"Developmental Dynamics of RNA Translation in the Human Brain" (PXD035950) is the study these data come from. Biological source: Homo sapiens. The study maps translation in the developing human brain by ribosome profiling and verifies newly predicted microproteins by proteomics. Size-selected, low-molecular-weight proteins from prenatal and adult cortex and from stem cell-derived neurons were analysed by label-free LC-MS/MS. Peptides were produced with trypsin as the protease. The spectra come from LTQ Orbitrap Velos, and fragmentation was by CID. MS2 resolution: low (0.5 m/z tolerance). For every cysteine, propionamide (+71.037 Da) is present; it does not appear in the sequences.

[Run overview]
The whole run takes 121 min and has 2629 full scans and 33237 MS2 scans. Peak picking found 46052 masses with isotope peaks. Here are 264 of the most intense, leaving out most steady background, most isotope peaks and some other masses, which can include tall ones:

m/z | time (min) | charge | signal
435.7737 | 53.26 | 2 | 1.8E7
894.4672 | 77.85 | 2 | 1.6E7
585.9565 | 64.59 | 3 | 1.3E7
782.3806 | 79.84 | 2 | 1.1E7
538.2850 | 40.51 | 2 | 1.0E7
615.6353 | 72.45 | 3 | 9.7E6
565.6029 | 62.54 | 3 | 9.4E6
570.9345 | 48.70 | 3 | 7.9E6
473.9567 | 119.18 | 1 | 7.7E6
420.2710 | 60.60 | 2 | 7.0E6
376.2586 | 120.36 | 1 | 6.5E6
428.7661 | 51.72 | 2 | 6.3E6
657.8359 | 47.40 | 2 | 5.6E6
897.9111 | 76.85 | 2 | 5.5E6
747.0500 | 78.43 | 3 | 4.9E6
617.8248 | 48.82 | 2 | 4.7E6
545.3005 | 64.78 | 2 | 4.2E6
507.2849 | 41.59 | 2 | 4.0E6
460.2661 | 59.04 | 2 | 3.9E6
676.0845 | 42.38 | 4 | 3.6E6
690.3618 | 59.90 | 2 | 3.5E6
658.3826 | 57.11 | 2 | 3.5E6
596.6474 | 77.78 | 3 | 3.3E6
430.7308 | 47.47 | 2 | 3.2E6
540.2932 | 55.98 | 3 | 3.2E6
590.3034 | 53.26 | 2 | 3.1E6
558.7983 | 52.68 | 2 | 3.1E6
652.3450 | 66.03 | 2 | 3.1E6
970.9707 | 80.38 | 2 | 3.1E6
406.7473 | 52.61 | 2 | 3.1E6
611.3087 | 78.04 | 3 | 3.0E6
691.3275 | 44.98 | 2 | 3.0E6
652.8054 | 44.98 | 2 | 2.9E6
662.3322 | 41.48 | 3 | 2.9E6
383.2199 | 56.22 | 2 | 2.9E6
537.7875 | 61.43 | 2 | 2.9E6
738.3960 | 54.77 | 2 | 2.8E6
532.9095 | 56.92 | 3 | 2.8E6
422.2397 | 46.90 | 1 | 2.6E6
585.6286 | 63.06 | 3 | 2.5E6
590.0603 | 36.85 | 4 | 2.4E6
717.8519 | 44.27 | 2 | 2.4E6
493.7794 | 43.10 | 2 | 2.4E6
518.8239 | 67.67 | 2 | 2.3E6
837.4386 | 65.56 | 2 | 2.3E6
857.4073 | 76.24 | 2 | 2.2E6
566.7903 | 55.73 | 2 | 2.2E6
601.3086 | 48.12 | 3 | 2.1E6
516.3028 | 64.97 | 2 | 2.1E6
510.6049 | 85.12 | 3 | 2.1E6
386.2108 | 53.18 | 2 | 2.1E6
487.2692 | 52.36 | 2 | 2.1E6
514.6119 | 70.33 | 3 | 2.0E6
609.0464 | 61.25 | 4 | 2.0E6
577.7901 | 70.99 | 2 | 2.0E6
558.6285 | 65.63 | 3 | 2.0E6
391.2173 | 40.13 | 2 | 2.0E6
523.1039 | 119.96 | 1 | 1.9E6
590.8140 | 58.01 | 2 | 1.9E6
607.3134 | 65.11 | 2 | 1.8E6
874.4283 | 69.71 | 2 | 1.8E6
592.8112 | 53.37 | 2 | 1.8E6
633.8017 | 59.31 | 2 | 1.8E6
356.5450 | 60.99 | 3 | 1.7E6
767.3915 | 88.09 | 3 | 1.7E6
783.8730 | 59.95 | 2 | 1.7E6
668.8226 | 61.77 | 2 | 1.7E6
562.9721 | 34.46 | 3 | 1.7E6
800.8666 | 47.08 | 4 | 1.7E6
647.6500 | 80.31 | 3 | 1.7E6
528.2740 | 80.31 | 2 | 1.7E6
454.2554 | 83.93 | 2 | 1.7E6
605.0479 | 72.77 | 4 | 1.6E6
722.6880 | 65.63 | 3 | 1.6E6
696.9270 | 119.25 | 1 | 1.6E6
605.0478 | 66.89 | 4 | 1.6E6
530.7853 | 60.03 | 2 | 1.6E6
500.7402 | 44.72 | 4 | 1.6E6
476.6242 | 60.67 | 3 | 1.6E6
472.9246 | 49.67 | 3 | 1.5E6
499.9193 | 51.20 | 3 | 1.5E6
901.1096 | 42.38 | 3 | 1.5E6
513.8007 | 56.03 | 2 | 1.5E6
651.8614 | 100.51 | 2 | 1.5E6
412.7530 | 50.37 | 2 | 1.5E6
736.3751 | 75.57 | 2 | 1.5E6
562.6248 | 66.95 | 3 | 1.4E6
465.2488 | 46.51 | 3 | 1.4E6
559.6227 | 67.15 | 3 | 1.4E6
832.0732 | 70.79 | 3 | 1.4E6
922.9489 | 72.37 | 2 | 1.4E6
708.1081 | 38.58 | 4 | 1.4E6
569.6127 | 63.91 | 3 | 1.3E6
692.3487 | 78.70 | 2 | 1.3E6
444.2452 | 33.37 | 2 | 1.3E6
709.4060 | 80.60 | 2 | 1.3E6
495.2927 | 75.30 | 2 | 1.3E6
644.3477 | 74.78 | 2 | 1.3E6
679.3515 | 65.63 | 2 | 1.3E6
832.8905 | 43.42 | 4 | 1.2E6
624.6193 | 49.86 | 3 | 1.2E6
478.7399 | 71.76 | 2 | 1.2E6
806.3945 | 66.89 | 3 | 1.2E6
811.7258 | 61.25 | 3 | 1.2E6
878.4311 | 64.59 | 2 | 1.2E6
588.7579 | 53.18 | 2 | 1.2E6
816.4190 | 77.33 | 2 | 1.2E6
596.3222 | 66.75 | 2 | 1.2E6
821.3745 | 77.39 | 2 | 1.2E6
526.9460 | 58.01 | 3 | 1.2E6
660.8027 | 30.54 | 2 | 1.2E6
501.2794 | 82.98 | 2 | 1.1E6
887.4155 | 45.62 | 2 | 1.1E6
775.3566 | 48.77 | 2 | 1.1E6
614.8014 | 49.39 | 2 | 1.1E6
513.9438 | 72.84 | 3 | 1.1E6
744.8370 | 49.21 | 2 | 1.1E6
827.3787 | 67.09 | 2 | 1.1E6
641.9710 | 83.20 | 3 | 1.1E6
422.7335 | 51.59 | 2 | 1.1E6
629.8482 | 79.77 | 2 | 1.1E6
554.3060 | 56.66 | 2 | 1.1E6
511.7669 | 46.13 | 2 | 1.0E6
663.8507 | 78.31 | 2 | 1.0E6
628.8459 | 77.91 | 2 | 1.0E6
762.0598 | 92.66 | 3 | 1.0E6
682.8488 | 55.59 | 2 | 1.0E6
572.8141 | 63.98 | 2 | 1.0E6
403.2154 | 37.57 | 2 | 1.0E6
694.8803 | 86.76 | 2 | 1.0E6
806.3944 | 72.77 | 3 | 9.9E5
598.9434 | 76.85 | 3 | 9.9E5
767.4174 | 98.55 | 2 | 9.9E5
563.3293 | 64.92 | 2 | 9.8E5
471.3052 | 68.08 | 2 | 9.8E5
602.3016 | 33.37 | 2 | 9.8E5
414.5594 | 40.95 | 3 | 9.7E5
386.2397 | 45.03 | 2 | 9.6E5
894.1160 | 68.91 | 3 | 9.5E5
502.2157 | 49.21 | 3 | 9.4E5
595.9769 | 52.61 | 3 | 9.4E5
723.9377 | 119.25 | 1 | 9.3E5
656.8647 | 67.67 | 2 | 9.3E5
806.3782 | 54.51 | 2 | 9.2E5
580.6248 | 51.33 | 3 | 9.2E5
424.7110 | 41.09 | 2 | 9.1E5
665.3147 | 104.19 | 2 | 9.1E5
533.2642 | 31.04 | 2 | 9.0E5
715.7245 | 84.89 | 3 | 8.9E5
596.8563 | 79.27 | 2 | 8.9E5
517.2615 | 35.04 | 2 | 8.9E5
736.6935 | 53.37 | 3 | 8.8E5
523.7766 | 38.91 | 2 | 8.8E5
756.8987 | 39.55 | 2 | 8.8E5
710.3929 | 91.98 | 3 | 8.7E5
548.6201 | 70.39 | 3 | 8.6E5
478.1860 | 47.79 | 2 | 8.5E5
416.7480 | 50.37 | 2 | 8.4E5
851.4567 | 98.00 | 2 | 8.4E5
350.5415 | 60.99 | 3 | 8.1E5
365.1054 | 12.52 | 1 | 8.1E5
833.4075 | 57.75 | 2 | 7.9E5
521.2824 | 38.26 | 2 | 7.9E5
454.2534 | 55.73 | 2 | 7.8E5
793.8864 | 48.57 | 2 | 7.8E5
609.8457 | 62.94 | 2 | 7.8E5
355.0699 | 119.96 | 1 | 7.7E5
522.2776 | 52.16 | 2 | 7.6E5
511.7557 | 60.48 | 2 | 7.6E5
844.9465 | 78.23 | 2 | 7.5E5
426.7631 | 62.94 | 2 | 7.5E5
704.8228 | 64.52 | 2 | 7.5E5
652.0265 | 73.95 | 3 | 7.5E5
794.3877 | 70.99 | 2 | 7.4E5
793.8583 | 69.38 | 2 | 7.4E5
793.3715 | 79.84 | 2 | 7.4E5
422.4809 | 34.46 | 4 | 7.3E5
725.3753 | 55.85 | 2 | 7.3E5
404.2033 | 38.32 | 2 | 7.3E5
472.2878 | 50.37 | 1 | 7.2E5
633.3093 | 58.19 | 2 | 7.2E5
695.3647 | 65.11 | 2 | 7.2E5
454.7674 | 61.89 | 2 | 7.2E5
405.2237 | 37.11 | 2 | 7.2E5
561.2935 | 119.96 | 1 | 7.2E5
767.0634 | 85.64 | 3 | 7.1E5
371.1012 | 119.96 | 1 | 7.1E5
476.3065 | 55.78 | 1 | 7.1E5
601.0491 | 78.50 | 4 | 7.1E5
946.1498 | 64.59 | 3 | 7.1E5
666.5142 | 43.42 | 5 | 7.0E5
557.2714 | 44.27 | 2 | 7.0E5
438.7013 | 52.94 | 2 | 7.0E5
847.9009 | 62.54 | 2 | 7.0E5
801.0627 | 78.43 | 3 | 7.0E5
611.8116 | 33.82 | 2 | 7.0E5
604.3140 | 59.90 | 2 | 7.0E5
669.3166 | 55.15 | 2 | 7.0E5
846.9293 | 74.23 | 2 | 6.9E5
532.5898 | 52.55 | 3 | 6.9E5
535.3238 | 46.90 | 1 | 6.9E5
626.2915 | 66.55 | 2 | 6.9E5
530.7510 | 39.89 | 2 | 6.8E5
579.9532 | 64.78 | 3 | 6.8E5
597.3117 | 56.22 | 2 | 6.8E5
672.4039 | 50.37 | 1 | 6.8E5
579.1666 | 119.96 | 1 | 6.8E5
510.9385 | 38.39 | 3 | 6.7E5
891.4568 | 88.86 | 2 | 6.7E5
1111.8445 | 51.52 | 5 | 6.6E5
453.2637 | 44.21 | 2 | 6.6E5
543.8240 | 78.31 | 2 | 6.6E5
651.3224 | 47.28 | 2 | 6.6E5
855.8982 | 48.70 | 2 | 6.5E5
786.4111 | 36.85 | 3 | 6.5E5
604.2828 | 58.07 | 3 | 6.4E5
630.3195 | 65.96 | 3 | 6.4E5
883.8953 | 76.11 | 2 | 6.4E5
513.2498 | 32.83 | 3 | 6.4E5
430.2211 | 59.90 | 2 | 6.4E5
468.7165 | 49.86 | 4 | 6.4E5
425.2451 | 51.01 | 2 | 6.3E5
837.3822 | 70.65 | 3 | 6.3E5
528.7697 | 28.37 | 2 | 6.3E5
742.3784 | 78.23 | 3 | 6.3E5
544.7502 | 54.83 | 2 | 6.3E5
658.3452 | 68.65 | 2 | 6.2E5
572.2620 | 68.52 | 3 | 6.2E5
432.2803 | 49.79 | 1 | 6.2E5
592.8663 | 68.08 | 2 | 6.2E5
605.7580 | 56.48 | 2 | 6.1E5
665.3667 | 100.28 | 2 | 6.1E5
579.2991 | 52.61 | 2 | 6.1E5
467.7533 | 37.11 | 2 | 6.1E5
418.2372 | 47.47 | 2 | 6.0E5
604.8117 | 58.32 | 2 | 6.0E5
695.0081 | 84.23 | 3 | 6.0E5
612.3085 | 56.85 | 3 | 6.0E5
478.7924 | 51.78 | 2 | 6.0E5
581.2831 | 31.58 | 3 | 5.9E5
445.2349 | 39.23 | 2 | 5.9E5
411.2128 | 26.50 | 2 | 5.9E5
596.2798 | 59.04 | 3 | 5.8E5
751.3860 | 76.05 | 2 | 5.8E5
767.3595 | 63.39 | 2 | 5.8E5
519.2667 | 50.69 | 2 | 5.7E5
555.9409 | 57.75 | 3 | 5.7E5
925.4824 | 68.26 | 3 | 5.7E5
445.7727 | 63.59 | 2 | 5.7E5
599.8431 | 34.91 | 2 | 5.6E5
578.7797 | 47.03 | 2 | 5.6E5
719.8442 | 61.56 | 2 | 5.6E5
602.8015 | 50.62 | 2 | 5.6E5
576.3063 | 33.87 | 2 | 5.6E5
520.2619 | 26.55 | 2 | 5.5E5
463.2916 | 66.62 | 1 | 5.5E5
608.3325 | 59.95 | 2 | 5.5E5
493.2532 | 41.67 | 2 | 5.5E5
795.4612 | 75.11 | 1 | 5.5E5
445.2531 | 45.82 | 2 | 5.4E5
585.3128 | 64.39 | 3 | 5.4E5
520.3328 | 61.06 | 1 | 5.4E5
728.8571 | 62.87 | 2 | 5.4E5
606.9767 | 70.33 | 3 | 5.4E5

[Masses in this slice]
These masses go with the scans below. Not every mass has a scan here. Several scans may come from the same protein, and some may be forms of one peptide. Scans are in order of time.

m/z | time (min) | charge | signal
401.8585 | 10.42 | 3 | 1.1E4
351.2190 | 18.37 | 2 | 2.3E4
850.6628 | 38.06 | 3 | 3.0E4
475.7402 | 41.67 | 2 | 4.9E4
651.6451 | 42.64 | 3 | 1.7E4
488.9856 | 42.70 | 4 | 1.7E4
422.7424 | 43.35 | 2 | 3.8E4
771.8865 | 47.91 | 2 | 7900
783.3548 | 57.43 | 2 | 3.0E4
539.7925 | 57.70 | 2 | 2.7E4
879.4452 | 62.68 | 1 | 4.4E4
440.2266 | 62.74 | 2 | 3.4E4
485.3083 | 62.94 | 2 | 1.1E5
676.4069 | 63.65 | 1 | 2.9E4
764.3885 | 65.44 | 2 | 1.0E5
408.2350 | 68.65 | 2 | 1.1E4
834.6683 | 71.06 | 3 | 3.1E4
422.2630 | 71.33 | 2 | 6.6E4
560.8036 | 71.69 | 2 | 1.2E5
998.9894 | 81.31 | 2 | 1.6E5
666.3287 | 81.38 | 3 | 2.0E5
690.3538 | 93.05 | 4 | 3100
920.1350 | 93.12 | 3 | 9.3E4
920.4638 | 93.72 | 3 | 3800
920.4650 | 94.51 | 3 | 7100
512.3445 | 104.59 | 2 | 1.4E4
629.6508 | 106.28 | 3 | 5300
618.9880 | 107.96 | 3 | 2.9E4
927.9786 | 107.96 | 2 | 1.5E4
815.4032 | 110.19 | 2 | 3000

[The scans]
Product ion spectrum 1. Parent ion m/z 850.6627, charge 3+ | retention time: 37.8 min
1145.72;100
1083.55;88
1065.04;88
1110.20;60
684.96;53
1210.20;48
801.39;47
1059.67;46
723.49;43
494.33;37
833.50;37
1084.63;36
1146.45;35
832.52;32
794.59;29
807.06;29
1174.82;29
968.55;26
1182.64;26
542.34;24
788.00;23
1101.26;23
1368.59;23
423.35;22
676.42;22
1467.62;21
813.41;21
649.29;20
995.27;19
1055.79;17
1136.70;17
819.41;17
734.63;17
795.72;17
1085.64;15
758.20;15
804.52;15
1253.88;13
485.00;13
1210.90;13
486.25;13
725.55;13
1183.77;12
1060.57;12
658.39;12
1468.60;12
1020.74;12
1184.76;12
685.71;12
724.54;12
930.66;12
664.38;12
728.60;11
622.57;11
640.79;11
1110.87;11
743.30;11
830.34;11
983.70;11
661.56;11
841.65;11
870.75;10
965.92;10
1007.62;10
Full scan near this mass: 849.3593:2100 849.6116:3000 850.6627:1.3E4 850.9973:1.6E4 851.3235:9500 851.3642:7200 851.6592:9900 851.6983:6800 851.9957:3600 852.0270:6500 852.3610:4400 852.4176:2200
Matched peaks: y9 at 1083.55, y12++ or b12++ at 684.96, y6 at 723.49, y4 at 494.33, y9 isotope at 1084.63, y7 at 794.59, y8 at 968.55, y10 at 1182.64, y9++ at 542.34, b12 at 1368.59, y3 at 423.35, b13 at 1467.62, b11++ at 649.29, b13++ at 734.63, y7 isotope at 795.72, y8++ at 485.00, b13-H2O++ at 725.55, y10 isotope at 1183.77, b13 isotope at 1468.60, y6 isotope at 724.54, y17-H2O++ at 1007.62
Candidates: {"NADMSEDM(diox)QQDAVDCATQAM(ox)EK": "60%", "NADM(diox)SEDMQQDAVDCATQAM(ox)EK": "25%"}
From: Dynein light chain 2, cytoplasmic (DYNLL2, Q96FJ2)

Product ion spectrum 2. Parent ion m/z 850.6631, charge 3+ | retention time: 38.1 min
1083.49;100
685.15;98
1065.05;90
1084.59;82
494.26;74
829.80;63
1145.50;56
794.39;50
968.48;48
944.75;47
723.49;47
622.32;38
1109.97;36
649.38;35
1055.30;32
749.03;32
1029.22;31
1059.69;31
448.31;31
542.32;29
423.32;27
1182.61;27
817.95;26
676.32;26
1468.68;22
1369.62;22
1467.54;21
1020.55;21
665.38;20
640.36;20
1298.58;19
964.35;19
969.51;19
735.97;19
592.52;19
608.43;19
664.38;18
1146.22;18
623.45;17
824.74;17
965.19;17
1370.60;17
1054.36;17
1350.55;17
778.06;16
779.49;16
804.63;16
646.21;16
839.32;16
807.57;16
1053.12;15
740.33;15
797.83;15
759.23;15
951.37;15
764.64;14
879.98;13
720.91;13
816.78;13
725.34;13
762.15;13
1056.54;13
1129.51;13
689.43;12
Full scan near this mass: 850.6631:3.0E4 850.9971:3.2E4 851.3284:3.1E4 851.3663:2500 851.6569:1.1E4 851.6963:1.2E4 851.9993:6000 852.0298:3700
Matched peaks: y9 at 1083.49, y12++ or b12++ at 685.15, y9 isotope at 1084.59, y4 at 494.26, y7 at 794.39, y8 at 968.48, y6 at 723.49, y5 at 622.32, b11++ at 649.38, y13++ at 749.03, b18++ at 1029.22, y18++ at 1059.69, y9++ at 542.32, y3 at 423.32, y10 at 1182.61, b13 isotope at 1468.68, b13 at 1467.54, b11-H2O++ at 640.36, y8 isotope at 969.51, y5 isotope at 623.45, b9 at 1054.36, b13-H2O++ at 725.34
Candidates: {"NADMSEDM(diox)QQDAVDCATQAM(ox)EK": "20%", "NADM(diox)SEDMQQDAVDCATQAM(ox)EK": "15%"}
From: Dynein light chain 2, cytoplasmic (DYNLL2, Q96FJ2), if the peptide is right

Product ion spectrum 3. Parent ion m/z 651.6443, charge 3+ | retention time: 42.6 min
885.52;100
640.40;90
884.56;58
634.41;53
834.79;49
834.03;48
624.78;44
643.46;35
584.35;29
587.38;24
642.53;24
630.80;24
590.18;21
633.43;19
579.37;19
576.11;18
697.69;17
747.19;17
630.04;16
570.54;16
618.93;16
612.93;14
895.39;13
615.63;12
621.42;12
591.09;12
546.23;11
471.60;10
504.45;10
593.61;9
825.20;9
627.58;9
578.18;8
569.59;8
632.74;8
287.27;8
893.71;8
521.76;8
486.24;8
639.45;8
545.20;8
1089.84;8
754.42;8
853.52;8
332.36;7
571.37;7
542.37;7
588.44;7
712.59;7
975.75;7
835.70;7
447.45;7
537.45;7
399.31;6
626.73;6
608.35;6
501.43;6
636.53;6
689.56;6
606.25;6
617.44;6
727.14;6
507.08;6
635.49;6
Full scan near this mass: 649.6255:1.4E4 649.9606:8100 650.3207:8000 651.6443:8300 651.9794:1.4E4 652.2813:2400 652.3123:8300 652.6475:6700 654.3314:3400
Matched peaks: y15++ at 884.56, y14++ at 834.03, y15+++ at 590.18, y10++ at 579.37, y5 at 576.11, y12++ at 697.69, y13++ at 747.19, b11++ or y16+++ at 632.74, b3 at 287.27, b9-H2O++ at 521.76, b5-H2O at 542.37
Candidates: {"GQTCVVHYTGM(ox)LEDGKK": "99%"}
From: Peptidyl-prolyl cis-trans isomerase FKBP1A (FKBP1A, P62942)

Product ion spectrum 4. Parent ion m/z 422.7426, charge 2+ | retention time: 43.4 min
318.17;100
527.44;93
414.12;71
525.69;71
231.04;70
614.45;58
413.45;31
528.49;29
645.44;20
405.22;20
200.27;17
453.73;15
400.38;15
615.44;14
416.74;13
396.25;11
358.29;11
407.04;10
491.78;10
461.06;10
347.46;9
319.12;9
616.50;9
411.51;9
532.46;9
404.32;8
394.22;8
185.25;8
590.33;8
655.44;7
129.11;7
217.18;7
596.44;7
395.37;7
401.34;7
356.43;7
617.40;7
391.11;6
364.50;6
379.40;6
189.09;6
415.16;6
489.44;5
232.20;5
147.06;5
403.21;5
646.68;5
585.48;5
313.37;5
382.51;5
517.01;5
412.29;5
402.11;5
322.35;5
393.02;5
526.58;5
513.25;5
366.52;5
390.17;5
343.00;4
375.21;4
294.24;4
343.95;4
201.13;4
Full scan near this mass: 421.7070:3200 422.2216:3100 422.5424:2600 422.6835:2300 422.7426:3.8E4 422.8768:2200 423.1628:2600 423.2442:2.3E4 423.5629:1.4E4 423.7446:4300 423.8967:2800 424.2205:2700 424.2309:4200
Matched peaks: y3 at 318.17, b5 at 527.44, parent-H2O++ at 414.12, y2 at 231.04, b6 at 614.45, b5 isotope at 528.49, y6 at 645.44, b2 at 200.27, b6 isotope at 615.44, b4-H2O at 396.25, y5 at 532.46, b6-H2O at 596.44, b3 at 313.37
Candidates: {"AKLTISPD": "98%"}
From: Peptidyl-prolyl cis-trans isomerase FKBP1A (FKBP1A, P62942) (or a close relative)

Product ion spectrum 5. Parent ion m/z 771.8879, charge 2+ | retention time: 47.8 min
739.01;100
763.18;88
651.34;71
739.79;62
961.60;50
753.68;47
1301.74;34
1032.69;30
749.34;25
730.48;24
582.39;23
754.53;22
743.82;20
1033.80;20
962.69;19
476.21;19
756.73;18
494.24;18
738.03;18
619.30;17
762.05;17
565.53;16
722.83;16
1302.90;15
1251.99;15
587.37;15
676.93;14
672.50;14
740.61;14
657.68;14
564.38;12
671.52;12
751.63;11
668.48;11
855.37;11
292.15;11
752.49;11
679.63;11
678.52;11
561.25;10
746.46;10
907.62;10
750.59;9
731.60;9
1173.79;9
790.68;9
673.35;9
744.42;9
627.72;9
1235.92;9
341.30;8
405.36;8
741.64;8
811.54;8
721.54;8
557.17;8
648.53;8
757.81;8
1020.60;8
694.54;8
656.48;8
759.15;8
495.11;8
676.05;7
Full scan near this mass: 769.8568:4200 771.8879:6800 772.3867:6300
Matched peaks: parent-H2O++ at 763.18, y13++ at 651.34, y9 at 961.60, y13 at 1301.74, y10 at 1032.69, y7 at 749.34, b6 at 582.39, y10 isotope at 1033.80, y9 isotope at 962.69, b5-NH3 at 494.24, b6-NH3 at 565.53, y13 isotope at 1302.90, b6-H2O at 564.38, y3 at 292.15, b7 at 679.63, b5-NH3 isotope at 495.11
Candidates: {"QLPTAAPDKTEVTGD": "99%"}
From: cAMP-regulated phosphoprotein 19 (ARPP19, P56211)

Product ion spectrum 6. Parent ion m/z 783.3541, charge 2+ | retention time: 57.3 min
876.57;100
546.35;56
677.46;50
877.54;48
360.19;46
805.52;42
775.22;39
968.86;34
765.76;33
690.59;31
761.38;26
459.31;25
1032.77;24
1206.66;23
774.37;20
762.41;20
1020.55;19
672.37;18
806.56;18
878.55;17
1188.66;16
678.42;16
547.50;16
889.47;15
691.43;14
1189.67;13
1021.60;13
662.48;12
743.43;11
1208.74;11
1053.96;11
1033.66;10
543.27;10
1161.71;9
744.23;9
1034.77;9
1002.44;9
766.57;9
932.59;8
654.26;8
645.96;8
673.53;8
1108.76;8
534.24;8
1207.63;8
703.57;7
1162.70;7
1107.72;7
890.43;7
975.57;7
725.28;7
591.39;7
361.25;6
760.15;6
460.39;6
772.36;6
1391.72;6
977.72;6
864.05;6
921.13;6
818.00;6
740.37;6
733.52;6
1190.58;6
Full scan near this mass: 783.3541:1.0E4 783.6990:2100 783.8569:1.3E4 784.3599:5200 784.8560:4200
Matched peaks: y8 at 876.57, y5 at 546.35, y6 at 677.46, y8 isotope at 877.54, y3 at 360.19, y7 at 805.52, b7 at 761.38, y4 at 459.31, y10 at 1032.77, b11 at 1206.66, parent-H2O++ at 774.37, b9 at 1020.55, b6-H2O at 672.37, y7 isotope at 806.56, b11-H2O at 1188.66, y6 isotope at 678.42, y5 isotope at 547.50, b8 at 889.47, b11-H2O isotope at 1189.67, b9 isotope at 1021.60, a6 at 662.48, b7-H2O at 743.43, y10 isotope at 1033.66, y11 at 1161.71, b9-H2O at 1002.44, y12++ at 645.96, b6-H2O isotope at 673.53, b4 at 534.24, b11 isotope at 1207.63, y11 isotope at 1162.70, b10 at 1107.72, b8 isotope at 890.43, y9 at 975.57, b5 at 591.39, y3 isotope at 361.25, y4 isotope at 460.39, b13 at 1391.72, a7 at 733.52
Candidates: {"GW(diox)EEGVAQMSVGQR": "85%"}
From: Peptidyl-prolyl cis-trans isomerase FKBP1A (FKBP1A, P62942)

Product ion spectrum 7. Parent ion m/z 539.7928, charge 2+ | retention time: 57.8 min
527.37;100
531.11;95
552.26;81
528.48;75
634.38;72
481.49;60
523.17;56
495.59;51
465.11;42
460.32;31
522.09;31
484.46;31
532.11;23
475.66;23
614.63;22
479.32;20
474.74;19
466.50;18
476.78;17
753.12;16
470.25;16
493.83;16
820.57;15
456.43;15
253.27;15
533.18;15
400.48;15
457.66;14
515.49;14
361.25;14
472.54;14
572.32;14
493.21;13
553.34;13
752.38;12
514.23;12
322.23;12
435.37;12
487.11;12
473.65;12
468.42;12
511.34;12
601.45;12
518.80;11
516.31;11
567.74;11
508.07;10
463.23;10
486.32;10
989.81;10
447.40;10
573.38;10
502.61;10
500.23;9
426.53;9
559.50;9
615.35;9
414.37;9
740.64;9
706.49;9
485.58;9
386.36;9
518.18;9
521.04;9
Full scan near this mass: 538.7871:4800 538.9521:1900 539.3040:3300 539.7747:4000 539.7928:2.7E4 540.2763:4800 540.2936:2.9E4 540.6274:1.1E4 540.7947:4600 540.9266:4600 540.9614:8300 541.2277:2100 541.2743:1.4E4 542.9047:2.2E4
Relative to scan 4, this peptide measures about 234.10 Da heavier. Recurring here: scan 4's b5. Moved by the same mass: that scan's y2 to 465.11 (y4 here), y3 to 552.26 (y5 here).
Matched peaks: b5 at 527.37, parent-H2O++ at 531.11, y5 at 552.26, b9++ or y9-H2O++ at 495.59, y4 at 465.11, y2 at 253.27, y5 isotope at 553.34, b4 at 414.37, a4 at 386.36
Candidates: {"AKLTISPDYA": "98%"}
From: Peptidyl-prolyl cis-trans isomerase FKBP1A (FKBP1A, P62942) (or a close relative)

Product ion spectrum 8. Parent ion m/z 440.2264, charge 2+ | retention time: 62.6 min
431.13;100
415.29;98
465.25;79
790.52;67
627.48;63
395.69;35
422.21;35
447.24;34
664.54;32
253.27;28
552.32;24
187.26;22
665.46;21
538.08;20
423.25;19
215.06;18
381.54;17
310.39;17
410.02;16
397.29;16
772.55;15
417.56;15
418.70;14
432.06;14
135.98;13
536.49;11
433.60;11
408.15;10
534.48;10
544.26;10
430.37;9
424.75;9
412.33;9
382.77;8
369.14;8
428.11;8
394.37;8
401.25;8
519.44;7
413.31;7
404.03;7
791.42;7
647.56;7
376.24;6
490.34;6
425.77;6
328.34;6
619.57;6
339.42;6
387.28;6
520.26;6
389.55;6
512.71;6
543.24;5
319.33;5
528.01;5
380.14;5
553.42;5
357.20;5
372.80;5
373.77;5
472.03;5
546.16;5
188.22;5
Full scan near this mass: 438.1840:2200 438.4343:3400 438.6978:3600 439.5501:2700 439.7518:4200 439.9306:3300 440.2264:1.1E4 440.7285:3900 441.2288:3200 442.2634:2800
Relative to scan 7, the neutral mass is about 199.13 Da lighter. Shared peaks include scan 7's y2, y4 and y5. Moved by the same mass: scan 7's b4 to 215.06 (b2 here), b5 to 328.34 (b3 here).
Matched peaks: parent-H2O++ at 431.13, b4 at 415.29, y4 at 465.25, b7 at 790.52, b6 at 627.48, y2 at 253.27, y5 at 552.32, a2 at 187.26, b2 at 215.06, b3-H2O at 310.39, b4-H2O at 397.29, b7-H2O at 772.55, imm. Y at 135.98, b7 isotope at 791.42, b3 at 328.34, y5 isotope at 553.42
Candidates: {"LTISPDYA": "99%"}
From: Peptidyl-prolyl cis-trans isomerase FKBP1A (FKBP1A, P62942) (or a close relative)

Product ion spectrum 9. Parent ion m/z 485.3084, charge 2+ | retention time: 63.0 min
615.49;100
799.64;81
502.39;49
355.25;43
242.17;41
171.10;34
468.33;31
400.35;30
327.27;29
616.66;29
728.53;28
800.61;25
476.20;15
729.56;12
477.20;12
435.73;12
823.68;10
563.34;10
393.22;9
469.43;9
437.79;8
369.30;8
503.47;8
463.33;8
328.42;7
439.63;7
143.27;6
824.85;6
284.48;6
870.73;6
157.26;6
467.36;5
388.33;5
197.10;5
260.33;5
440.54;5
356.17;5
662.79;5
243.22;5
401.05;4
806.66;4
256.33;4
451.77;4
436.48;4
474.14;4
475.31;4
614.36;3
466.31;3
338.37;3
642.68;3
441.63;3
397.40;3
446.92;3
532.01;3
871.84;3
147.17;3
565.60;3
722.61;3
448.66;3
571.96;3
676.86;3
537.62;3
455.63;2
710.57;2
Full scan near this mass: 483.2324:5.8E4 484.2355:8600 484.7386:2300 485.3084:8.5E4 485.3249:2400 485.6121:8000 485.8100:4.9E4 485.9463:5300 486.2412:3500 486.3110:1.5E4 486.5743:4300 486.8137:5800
Matched peaks: y5 at 615.49, y7 at 799.64, y4 at 502.39, b4 at 355.25, b3 at 242.17, b2 at 171.10, b5 at 468.33, y7++ at 400.35, a4 at 327.27, y5 isotope at 616.66, y6 at 728.53, y7 isotope at 800.61, parent-H2O++ at 476.20, y6 isotope at 729.56, y8++ at 435.73, b5 isotope at 469.43, y4 isotope at 503.47, b4 isotope at 356.17
Candidates: {"VAALIQKLN": "99%"}
From: Bleomycin hydrolase (BLMH, Q13867)

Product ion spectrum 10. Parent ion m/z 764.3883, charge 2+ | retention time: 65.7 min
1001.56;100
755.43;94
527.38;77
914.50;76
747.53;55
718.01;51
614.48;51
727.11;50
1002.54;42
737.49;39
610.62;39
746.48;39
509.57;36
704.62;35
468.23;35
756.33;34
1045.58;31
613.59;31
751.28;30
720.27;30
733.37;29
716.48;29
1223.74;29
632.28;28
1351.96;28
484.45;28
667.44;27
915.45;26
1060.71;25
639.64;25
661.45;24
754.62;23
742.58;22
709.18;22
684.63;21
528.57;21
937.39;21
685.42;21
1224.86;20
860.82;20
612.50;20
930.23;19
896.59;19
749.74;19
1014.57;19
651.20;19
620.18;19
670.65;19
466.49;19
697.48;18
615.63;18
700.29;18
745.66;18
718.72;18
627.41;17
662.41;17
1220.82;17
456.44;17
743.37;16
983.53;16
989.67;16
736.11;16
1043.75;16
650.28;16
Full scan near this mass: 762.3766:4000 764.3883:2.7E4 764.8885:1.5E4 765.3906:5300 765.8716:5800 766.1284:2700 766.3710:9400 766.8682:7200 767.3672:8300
Compared with scan 7, the neutral mass is about 449.19 Da heavier. Recurring here: that scan's b5. Shifted by that mass: that scan's y4 to 914.50 (y9 here), y5 to 1001.56 (y10 here).
Matched peaks: y10 at 1001.56, parent-H2O++ at 755.43, b5 at 527.38, y9 at 914.50, b6 at 614.48, b14++ at 727.11, y10 isotope at 1002.54, y5 at 468.23, b11 at 1223.74, y9 isotope at 915.45, b10 at 1060.71, b5 isotope at 528.57, b11 isotope at 1224.86, b6 isotope at 615.63, y10-H2O at 983.53, b9 at 989.67
Candidates: {"AKLTISPDYAYGATG": "99%"}
From: Peptidyl-prolyl cis-trans isomerase FKBP1A (FKBP1A, P62942) (or a close relative)

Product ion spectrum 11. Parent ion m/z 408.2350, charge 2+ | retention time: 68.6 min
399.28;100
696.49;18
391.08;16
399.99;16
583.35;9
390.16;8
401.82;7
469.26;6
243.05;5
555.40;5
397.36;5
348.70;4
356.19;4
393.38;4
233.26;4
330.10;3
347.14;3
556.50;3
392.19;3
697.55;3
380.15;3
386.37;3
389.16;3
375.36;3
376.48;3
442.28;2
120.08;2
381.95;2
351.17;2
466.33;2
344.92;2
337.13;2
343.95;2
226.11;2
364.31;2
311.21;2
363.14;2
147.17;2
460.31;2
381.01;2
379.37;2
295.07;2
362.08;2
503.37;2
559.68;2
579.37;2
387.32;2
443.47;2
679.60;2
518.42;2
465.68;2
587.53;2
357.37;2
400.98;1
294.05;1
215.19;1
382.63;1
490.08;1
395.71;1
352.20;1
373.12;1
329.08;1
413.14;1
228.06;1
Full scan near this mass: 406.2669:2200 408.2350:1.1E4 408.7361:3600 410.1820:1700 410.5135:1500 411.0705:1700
Matched peaks: parent-H2O++ at 399.28, b6 at 696.49, parent-NH3++ at 399.99, b5 at 583.35, b4 at 469.26, b2 at 243.05, b3 at 356.19, y2 at 233.26, y3 at 347.14, b6 isotope at 697.55, y4-H2O at 442.28, y1 at 120.08, b2-NH3 at 226.11
Candidates: {"NQILNLT": "98%"}
From: Keratin, type I cytoskeletal 10 (KRT10, P13645) (or a close relative), a common contaminant

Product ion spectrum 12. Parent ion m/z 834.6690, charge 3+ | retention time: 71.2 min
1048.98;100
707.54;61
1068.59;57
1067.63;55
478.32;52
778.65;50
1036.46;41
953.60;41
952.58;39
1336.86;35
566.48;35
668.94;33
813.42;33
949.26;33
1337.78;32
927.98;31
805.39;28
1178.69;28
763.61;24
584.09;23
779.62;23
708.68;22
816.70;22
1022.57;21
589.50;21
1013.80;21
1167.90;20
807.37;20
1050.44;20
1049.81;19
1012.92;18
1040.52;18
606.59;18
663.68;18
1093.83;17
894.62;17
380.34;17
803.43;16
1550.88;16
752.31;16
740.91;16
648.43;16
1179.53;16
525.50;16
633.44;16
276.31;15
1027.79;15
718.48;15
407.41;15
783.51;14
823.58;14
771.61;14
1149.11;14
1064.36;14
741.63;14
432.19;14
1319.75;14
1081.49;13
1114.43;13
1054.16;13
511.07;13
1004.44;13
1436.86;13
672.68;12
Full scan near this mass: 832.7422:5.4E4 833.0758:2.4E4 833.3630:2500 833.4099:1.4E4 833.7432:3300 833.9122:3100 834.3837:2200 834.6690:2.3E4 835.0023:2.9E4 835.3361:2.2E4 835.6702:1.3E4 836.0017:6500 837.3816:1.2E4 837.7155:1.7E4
Matched peaks: y6 at 707.54, y9 at 1067.63, y4 at 478.32, y7 at 778.65, y8 at 952.58, b12 at 1336.86, b12++ at 668.94, b17++ at 949.26, b12 isotope at 1337.78, y16++ at 927.98, b21++ at 1178.69, b7 at 763.61, y10++ at 584.09, y7 isotope at 779.62, y6 isotope at 708.68, b9 at 1022.57, y5-NH3 at 589.50, y5 at 606.59, b8 at 894.62, b14 at 1550.88, y13++ at 740.91, b6 at 648.43, b11++ at 633.44, y2 at 276.31, b13++ at 718.48, y3 at 407.41, b4 at 432.19
Candidates: {"NADMSEDMQQDAVDCATQAMEK": "99%"}
From: Dynein light chain 2, cytoplasmic (DYNLL2, Q96FJ2)

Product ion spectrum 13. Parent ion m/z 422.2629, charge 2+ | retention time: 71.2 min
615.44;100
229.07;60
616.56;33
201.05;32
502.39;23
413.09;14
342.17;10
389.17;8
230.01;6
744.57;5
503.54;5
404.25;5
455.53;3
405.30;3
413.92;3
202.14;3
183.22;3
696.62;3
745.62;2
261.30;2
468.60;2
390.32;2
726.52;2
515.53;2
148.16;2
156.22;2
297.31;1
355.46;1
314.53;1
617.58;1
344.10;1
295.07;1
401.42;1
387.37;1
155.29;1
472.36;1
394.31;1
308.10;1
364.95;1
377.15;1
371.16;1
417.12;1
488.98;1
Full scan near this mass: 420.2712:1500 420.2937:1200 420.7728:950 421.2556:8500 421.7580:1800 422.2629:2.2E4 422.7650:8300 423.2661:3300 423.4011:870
Matched peaks: y5 at 615.44, b2 at 229.07, y5 isotope at 616.56, a2 at 201.05, y4 at 502.39, parent-H2O++ at 413.09, b3 at 342.17, y3 at 389.17, y6 at 744.57, y4 isotope at 503.54, b4 at 455.53, b6 at 696.62, y6 isotope at 745.62, y2 at 261.30, y3 isotope at 390.32
Candidates: {"VELLKLE": "50%", "VELLKIE": "50%"}
From: Peptidyl-prolyl cis-trans isomerase FKBP1A (FKBP1A, P62942) (or a close relative)

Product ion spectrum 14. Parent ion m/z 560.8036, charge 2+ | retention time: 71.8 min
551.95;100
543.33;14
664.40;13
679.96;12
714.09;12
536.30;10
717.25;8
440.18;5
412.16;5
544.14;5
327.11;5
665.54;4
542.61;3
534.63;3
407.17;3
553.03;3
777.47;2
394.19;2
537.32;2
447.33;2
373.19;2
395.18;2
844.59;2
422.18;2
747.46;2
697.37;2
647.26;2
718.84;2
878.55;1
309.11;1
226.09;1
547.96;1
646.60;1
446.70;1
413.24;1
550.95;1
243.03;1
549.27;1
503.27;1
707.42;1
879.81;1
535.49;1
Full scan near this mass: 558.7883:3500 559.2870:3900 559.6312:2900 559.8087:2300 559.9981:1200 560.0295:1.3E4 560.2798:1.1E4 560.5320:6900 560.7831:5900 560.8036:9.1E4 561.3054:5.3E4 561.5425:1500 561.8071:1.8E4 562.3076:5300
Matched peaks: parent-H2O++ at 551.95, y5 at 664.40, y4 at 536.30, b4-NH3 at 440.18, b3-NH3 at 327.11, y5 isotope at 665.54, y3 at 407.17, y6 at 777.47, y4 isotope at 537.32
Candidates: {"QNTLQEFLK": "99%"}
From: SH3 domain-binding glutamic acid-rich-like protein 3 (SH3BGRL3, Q9H299)

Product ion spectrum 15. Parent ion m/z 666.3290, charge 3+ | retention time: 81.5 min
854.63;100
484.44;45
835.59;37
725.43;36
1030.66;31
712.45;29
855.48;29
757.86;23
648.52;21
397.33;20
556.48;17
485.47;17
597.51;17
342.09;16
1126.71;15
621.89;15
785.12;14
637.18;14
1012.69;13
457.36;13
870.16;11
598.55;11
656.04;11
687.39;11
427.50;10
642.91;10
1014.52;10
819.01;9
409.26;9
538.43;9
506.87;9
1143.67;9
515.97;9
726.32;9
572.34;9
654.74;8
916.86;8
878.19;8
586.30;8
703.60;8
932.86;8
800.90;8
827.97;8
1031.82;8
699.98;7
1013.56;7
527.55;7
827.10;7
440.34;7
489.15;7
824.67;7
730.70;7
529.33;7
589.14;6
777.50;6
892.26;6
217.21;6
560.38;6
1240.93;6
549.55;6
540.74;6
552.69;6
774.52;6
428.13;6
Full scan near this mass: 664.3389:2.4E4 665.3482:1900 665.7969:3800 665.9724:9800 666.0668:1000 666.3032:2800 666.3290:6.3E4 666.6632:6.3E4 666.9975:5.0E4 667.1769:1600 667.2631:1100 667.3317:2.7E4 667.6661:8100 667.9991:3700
Matched peaks: y7 at 854.63, y4 at 484.44, b15-H2O++ at 835.59, y6 at 725.43, b9 at 1030.66, y12++ at 712.45, y7 isotope at 855.48, b13++ at 757.86, y3 at 397.33, b5-H2O at 556.48, y4 isotope at 485.47, y5 at 597.51, b10-NH3 at 1126.71, b11++ at 637.18, y11++ at 656.04, b6 at 687.39, b9-H2O++ at 506.87, b10 at 1143.67, b9++ at 515.97, y6 isotope at 726.32, b10++ at 572.34, y15++ at 878.19, y12-H2O++ at 703.60, b9 isotope at 1031.82, a7 at 774.52
Candidates: {"ELTTEIDNNIEQISSYK": "99%"}
From: Keratin, type I cytoskeletal 10 (KRT10, P13645) (or a close relative), a common contaminant

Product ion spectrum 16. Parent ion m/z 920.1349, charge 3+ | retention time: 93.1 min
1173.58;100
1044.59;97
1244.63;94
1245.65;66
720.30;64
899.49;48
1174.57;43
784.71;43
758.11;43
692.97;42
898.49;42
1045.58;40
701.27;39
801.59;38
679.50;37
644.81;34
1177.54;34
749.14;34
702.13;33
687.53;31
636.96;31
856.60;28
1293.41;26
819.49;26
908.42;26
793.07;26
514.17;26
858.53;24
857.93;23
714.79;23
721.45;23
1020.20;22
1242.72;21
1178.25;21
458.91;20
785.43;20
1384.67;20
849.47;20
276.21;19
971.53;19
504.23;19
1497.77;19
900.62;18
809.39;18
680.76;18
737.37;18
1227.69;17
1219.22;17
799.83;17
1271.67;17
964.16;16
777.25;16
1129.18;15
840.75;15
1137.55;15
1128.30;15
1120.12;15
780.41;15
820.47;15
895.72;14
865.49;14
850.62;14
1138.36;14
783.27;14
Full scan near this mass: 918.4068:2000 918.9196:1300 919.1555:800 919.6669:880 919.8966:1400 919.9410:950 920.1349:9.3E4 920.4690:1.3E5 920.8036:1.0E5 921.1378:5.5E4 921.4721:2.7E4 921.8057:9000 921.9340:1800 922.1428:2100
Matched peaks: y10 or b10 at 1173.58, y9 at 1044.59, y11 at 1244.63, y11 isotope at 1245.65, y6 at 720.30, y8-NH3 at 899.49, b13++ at 758.11, y8-H2O at 898.49, y9 isotope at 1045.58, b12++ at 701.27, y12++ at 679.50, b11++ at 644.81, b21++ at 1177.54, b13-H2O++ at 749.14, y7 at 819.49, b15++ at 857.93, y6 isotope at 721.45, b18++ at 1020.20, y8++ at 458.91, b12-NH3 at 1384.67, y2 at 276.21, b8-H2O at 971.53, y4 at 504.23, b13-NH3 at 1497.77, y8-NH3 isotope at 900.62, y11-NH3 at 1227.69, b11-NH3 at 1271.67, y20++ at 1137.55, b20++ at 1128.30, y7 isotope at 820.47
Candidates: {"QKEVNENFAIDLIAEQPVSEVETR": "99%"}
From: NADH dehydrogenase [ubiquinone] iron-sulfur protein 6, mitochondrial (NDUFS6, O75380)

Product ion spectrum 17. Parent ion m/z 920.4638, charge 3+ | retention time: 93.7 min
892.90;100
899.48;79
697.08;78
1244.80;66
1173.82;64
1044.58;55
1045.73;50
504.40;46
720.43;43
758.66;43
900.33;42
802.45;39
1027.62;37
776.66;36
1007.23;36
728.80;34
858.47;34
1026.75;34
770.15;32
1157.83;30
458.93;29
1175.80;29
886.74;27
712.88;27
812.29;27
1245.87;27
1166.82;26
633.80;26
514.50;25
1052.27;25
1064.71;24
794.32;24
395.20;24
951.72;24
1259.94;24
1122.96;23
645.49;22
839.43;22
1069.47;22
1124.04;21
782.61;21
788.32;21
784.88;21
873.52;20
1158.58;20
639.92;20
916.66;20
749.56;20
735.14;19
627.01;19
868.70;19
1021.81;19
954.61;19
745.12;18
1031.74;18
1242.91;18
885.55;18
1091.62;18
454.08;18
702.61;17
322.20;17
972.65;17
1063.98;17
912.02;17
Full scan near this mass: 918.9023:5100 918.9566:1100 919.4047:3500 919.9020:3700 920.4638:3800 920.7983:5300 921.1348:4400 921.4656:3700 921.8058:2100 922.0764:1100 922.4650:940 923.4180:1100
Matched peaks: y11 at 1244.80, y10 at 1173.82, y9 at 1044.58, y4 at 504.40, y6 at 720.43, b13++ at 758.66, b15++ at 858.47, y8++ at 458.93, y11 isotope at 1245.87, b14++ at 794.32, b11++ at 645.49, y8 at 916.66, b13-H2O++ at 749.56, b22++ at 1242.91, y16++ at 885.55, b8-H2O at 972.65
Candidates: {"QKEVNEN(deam)FAIDLIAEQPVSEVETR": "40%", "QKEVN(deam)ENFAIDLIAEQPVSEVETR": "35%", "Q(deam)KEVNENFAIDLIAEQPVSEVETR": "5%"}
From: NADH dehydrogenase [ubiquinone] iron-sulfur protein 6, mitochondrial (NDUFS6, O75380)

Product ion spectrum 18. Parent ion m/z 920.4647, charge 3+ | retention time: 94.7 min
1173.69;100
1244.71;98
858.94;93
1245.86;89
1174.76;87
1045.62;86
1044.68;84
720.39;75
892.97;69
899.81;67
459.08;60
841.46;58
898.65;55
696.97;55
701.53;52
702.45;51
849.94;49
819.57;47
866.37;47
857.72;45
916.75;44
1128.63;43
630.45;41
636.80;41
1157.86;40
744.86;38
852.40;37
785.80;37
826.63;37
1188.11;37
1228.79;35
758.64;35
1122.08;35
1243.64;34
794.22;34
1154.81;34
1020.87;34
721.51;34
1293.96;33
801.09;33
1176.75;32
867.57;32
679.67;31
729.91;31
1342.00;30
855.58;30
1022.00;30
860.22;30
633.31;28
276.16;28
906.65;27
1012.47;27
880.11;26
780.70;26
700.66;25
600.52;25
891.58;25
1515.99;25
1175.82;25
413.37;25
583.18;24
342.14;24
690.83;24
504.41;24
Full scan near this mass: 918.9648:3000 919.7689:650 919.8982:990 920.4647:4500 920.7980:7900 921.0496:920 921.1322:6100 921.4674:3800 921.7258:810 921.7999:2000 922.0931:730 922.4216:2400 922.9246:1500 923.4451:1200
Relative to scan 16, this peptide measures about 0.99 Da heavier. The peaks in common include scan 16's b20++, y2, y4, y6, y7, y9, y11 and y12++.
Matched peaks: y10 at 1173.69, y11 at 1244.71, y11 isotope at 1245.86, y9 at 1044.68, y6 at 720.39, y7 at 819.57, y8 at 916.75, b20++ at 1128.63, b13++ at 758.64, b14++ at 794.22, b18++ at 1020.87, y6 isotope at 721.51, y12++ at 679.67, y5 at 633.31, y2 at 276.16, b5 at 600.52, b13 at 1515.99, b7-H2O++ at 413.37, y4 at 504.41
Candidates: {"QKEVN(deam)ENFAIDLIAEQPVSEVETR": "55%", "Q(deam)KEVNENFAIDLIAEQPVSEVETR": "20%", "QKEVNEN(deam)FAIDLIAEQPVSEVETR": "15%"}
From: NADH dehydrogenase [ubiquinone] iron-sulfur protein 6, mitochondrial (NDUFS6, O75380)

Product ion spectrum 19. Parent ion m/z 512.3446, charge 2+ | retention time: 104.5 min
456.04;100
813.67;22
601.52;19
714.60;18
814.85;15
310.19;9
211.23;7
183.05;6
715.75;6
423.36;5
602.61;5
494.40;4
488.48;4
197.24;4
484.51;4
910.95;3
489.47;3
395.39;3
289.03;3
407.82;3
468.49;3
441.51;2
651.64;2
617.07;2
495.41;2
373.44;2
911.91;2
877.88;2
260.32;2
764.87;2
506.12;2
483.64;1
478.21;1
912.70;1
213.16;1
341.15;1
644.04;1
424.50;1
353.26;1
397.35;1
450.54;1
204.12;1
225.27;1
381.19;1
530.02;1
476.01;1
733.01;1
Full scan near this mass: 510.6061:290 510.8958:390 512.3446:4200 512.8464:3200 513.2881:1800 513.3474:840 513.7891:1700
Matched peaks: y8++ at 456.04, y7 at 813.67, y5 at 601.52, y6 at 714.60, b3 at 310.19, b2 at 211.23, y6 isotope at 715.75, b4 at 423.36, y5 isotope at 602.61, y4 at 488.48, a4 at 395.39, b6 at 651.64, b4 isotope at 424.50
Candidates: {"LPVILDIIK": "99%"}
From: Prosaposin (PSAP, P07602)

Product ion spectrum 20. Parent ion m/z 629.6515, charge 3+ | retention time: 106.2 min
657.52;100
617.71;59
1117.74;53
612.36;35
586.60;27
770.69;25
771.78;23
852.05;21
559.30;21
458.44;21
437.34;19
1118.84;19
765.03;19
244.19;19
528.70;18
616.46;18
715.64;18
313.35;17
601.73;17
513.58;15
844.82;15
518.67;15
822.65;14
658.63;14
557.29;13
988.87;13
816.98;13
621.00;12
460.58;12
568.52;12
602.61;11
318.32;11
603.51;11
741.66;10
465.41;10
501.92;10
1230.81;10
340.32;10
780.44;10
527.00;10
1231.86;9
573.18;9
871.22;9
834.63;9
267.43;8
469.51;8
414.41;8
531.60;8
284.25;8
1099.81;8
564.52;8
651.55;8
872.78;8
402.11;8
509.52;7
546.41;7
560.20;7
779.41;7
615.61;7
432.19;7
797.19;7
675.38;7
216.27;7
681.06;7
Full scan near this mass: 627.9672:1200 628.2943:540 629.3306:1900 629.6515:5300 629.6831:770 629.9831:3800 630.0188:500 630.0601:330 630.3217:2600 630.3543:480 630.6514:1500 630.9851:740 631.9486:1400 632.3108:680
Matched peaks: y6 at 657.52, y9 or b9 at 1117.74, y5 at 586.60, y7 at 770.69, y14++ at 852.05, y9++ or b9++ at 559.30, y4 at 458.44, b13++ at 765.03, b12++ at 715.64, b14++ at 822.65, y6 isotope at 658.63, y5-H2O at 568.52, b10 at 1230.81, b10 isotope at 1231.86, b15++ at 871.22, b11++ at 651.55
Candidates: {"ALVDELEW(diox)EIAQVDPK": "60%"}
From: Protein canopy homolog 2 (CNPY2, Q9Y2B0), if the peptide is right

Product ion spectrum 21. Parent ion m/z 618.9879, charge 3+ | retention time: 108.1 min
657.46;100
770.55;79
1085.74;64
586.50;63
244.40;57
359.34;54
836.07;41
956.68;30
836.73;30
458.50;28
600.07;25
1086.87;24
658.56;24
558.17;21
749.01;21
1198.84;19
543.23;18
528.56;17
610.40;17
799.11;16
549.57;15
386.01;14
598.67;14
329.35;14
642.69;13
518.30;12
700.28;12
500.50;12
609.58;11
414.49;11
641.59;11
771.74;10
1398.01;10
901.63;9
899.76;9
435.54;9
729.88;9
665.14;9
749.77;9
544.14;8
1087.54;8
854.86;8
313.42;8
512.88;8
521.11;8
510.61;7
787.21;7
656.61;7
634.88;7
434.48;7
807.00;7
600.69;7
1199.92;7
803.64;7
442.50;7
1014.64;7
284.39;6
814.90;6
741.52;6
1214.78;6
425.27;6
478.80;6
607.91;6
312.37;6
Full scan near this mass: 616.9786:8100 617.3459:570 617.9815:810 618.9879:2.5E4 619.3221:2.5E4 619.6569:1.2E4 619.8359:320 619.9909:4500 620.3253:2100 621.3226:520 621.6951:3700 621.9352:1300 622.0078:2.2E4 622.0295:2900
Matched peaks: y6 at 657.46, b7 or y7 at 770.55, y9 or b9 at 1085.74, y5 at 586.50, y2 at 244.40, y3 at 359.34, y14++ at 836.07, b8 at 956.68, y4 at 458.50, b10++ at 600.07, y6 isotope at 658.56, b13++ at 749.01, b10 at 1198.84, y9++ or b9++ at 543.23, b5 at 528.56, y7++ or b7++ at 386.01, y6++ at 329.35, b6 at 641.59, b12 at 1398.01, y8 at 899.76, b10 isotope at 1199.92, b3 at 284.39, y10 at 1214.78, b8++ at 478.80, y10++ at 607.91
Candidates: {"ALVDELEWEIAQVDPK": "99%"}
From: Protein canopy homolog 2 (CNPY2, Q9Y2B0)

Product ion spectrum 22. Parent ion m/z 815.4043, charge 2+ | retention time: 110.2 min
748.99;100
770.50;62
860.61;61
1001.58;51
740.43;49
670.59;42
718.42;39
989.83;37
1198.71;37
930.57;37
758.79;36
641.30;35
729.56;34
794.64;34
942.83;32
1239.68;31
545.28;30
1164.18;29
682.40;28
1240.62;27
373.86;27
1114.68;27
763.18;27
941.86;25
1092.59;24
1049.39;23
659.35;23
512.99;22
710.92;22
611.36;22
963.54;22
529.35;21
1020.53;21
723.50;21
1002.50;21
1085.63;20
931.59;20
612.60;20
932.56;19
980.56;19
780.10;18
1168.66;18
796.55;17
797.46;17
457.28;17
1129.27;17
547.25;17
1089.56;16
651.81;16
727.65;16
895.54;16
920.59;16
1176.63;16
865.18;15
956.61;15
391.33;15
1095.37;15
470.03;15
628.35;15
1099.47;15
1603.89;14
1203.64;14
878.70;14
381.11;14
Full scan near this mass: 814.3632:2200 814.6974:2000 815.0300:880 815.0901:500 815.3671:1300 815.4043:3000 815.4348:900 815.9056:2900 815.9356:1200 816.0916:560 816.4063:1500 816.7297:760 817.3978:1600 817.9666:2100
Relative to scan 21, this peptide measures about 225.15 Da lighter. Recurring here: scan 21's b6, b8 and b10. Moved by the same mass: scan 21's y10 to 989.83 (y8 here).
Matched peaks: b7 at 770.50, y7 at 860.61, y8 at 989.83, b10 at 1198.71, b6 at 641.30, y5 at 545.28, b9 at 1085.63, b8 at 956.61
Candidates: {"ALVDELEWEIAQVD": "60%"}
From: Protein canopy homolog 2 (CNPY2, Q9Y2B0), if the peptide is right

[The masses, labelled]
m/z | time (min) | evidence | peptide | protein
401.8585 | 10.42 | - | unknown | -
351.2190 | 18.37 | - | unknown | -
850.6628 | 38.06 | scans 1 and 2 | NADMSEDM(diox)QQDAVDCATQAM(ox)EK (site uncertain) | DYNLL2
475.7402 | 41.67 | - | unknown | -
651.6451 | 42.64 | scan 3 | GQTCVVHYTGM(ox)LEDGKK | FKBP1A
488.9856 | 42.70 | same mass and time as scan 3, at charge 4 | GQTCVVHYTGM(ox)LEDGKK | FKBP1A
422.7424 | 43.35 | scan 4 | AKLTISPD | FKBP1A (or a close relative)
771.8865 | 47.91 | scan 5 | QLPTAAPDKTEVTGD | ARPP19
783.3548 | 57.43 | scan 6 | GW(diox)EEGVAQMSVGQR | FKBP1A
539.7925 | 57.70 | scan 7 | AKLTISPDYA | FKBP1A (or a close relative)
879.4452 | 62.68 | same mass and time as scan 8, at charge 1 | LTISPDYA | FKBP1A (or a close relative)
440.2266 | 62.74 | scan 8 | LTISPDYA | FKBP1A (or a close relative)
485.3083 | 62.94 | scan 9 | VAALIQKLN | BLMH
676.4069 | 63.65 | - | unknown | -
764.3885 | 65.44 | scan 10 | AKLTISPDYAYGATG | FKBP1A (or a close relative)
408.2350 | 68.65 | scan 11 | NQILNLT | KRT10 (or a close relative), a contaminant
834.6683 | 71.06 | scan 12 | NADMSEDMQQDAVDCATQAMEK | DYNLL2
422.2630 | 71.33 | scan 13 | VELLKLE (I or L uncertain) | FKBP1A (or a close relative)
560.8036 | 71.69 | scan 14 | QNTLQEFLK | SH3BGRL3
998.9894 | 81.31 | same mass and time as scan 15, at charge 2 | ELTTEIDNNIEQISSYK | KRT10 (or a close relative), a contaminant
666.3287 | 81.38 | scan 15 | ELTTEIDNNIEQISSYK | KRT10 (or a close relative), a contaminant
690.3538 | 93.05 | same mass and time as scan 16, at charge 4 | QKEVNENFAIDLIAEQPVSEVETR | NDUFS6
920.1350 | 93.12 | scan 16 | QKEVNENFAIDLIAEQPVSEVETR | NDUFS6
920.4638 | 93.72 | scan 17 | QKEVNEN(deam)FAIDLIAEQPVSEVETR (site uncertain) | NDUFS6
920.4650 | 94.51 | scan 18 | QKEVN(deam)ENFAIDLIAEQPVSEVETR (site uncertain) | NDUFS6
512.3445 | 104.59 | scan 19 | LPVILDIIK | PSAP
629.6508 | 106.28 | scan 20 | ALVDELEW(diox)EIAQVDPK (uncertain) | CNPY2, if the peptide is right
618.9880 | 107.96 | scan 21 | ALVDELEWEIAQVDPK | CNPY2
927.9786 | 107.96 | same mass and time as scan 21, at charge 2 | ALVDELEWEIAQVDPK | CNPY2
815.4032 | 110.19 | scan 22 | ALVDELEWEIAQVD (uncertain) | CNPY2, if the peptide is right

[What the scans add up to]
- Scans 3, 4, 6, 7, 8, 10 and 13: 7 peptides of Peptidyl-prolyl cis-trans isomerase FKBP1A (FKBP1A, P62942). These scans cover residues 20-36, 59-87 and 102-108 of its 108 residues. 5 of the peptides could also come from a close relative.
- Scans 11 and 15: 2 peptides of Keratin, type I cytoskeletal 10 (KRT10, P13645), a common contaminant. These scans cover residues 208-214 and 346-362 of its 584 residues. 1 of the peptides could also come from a close relative.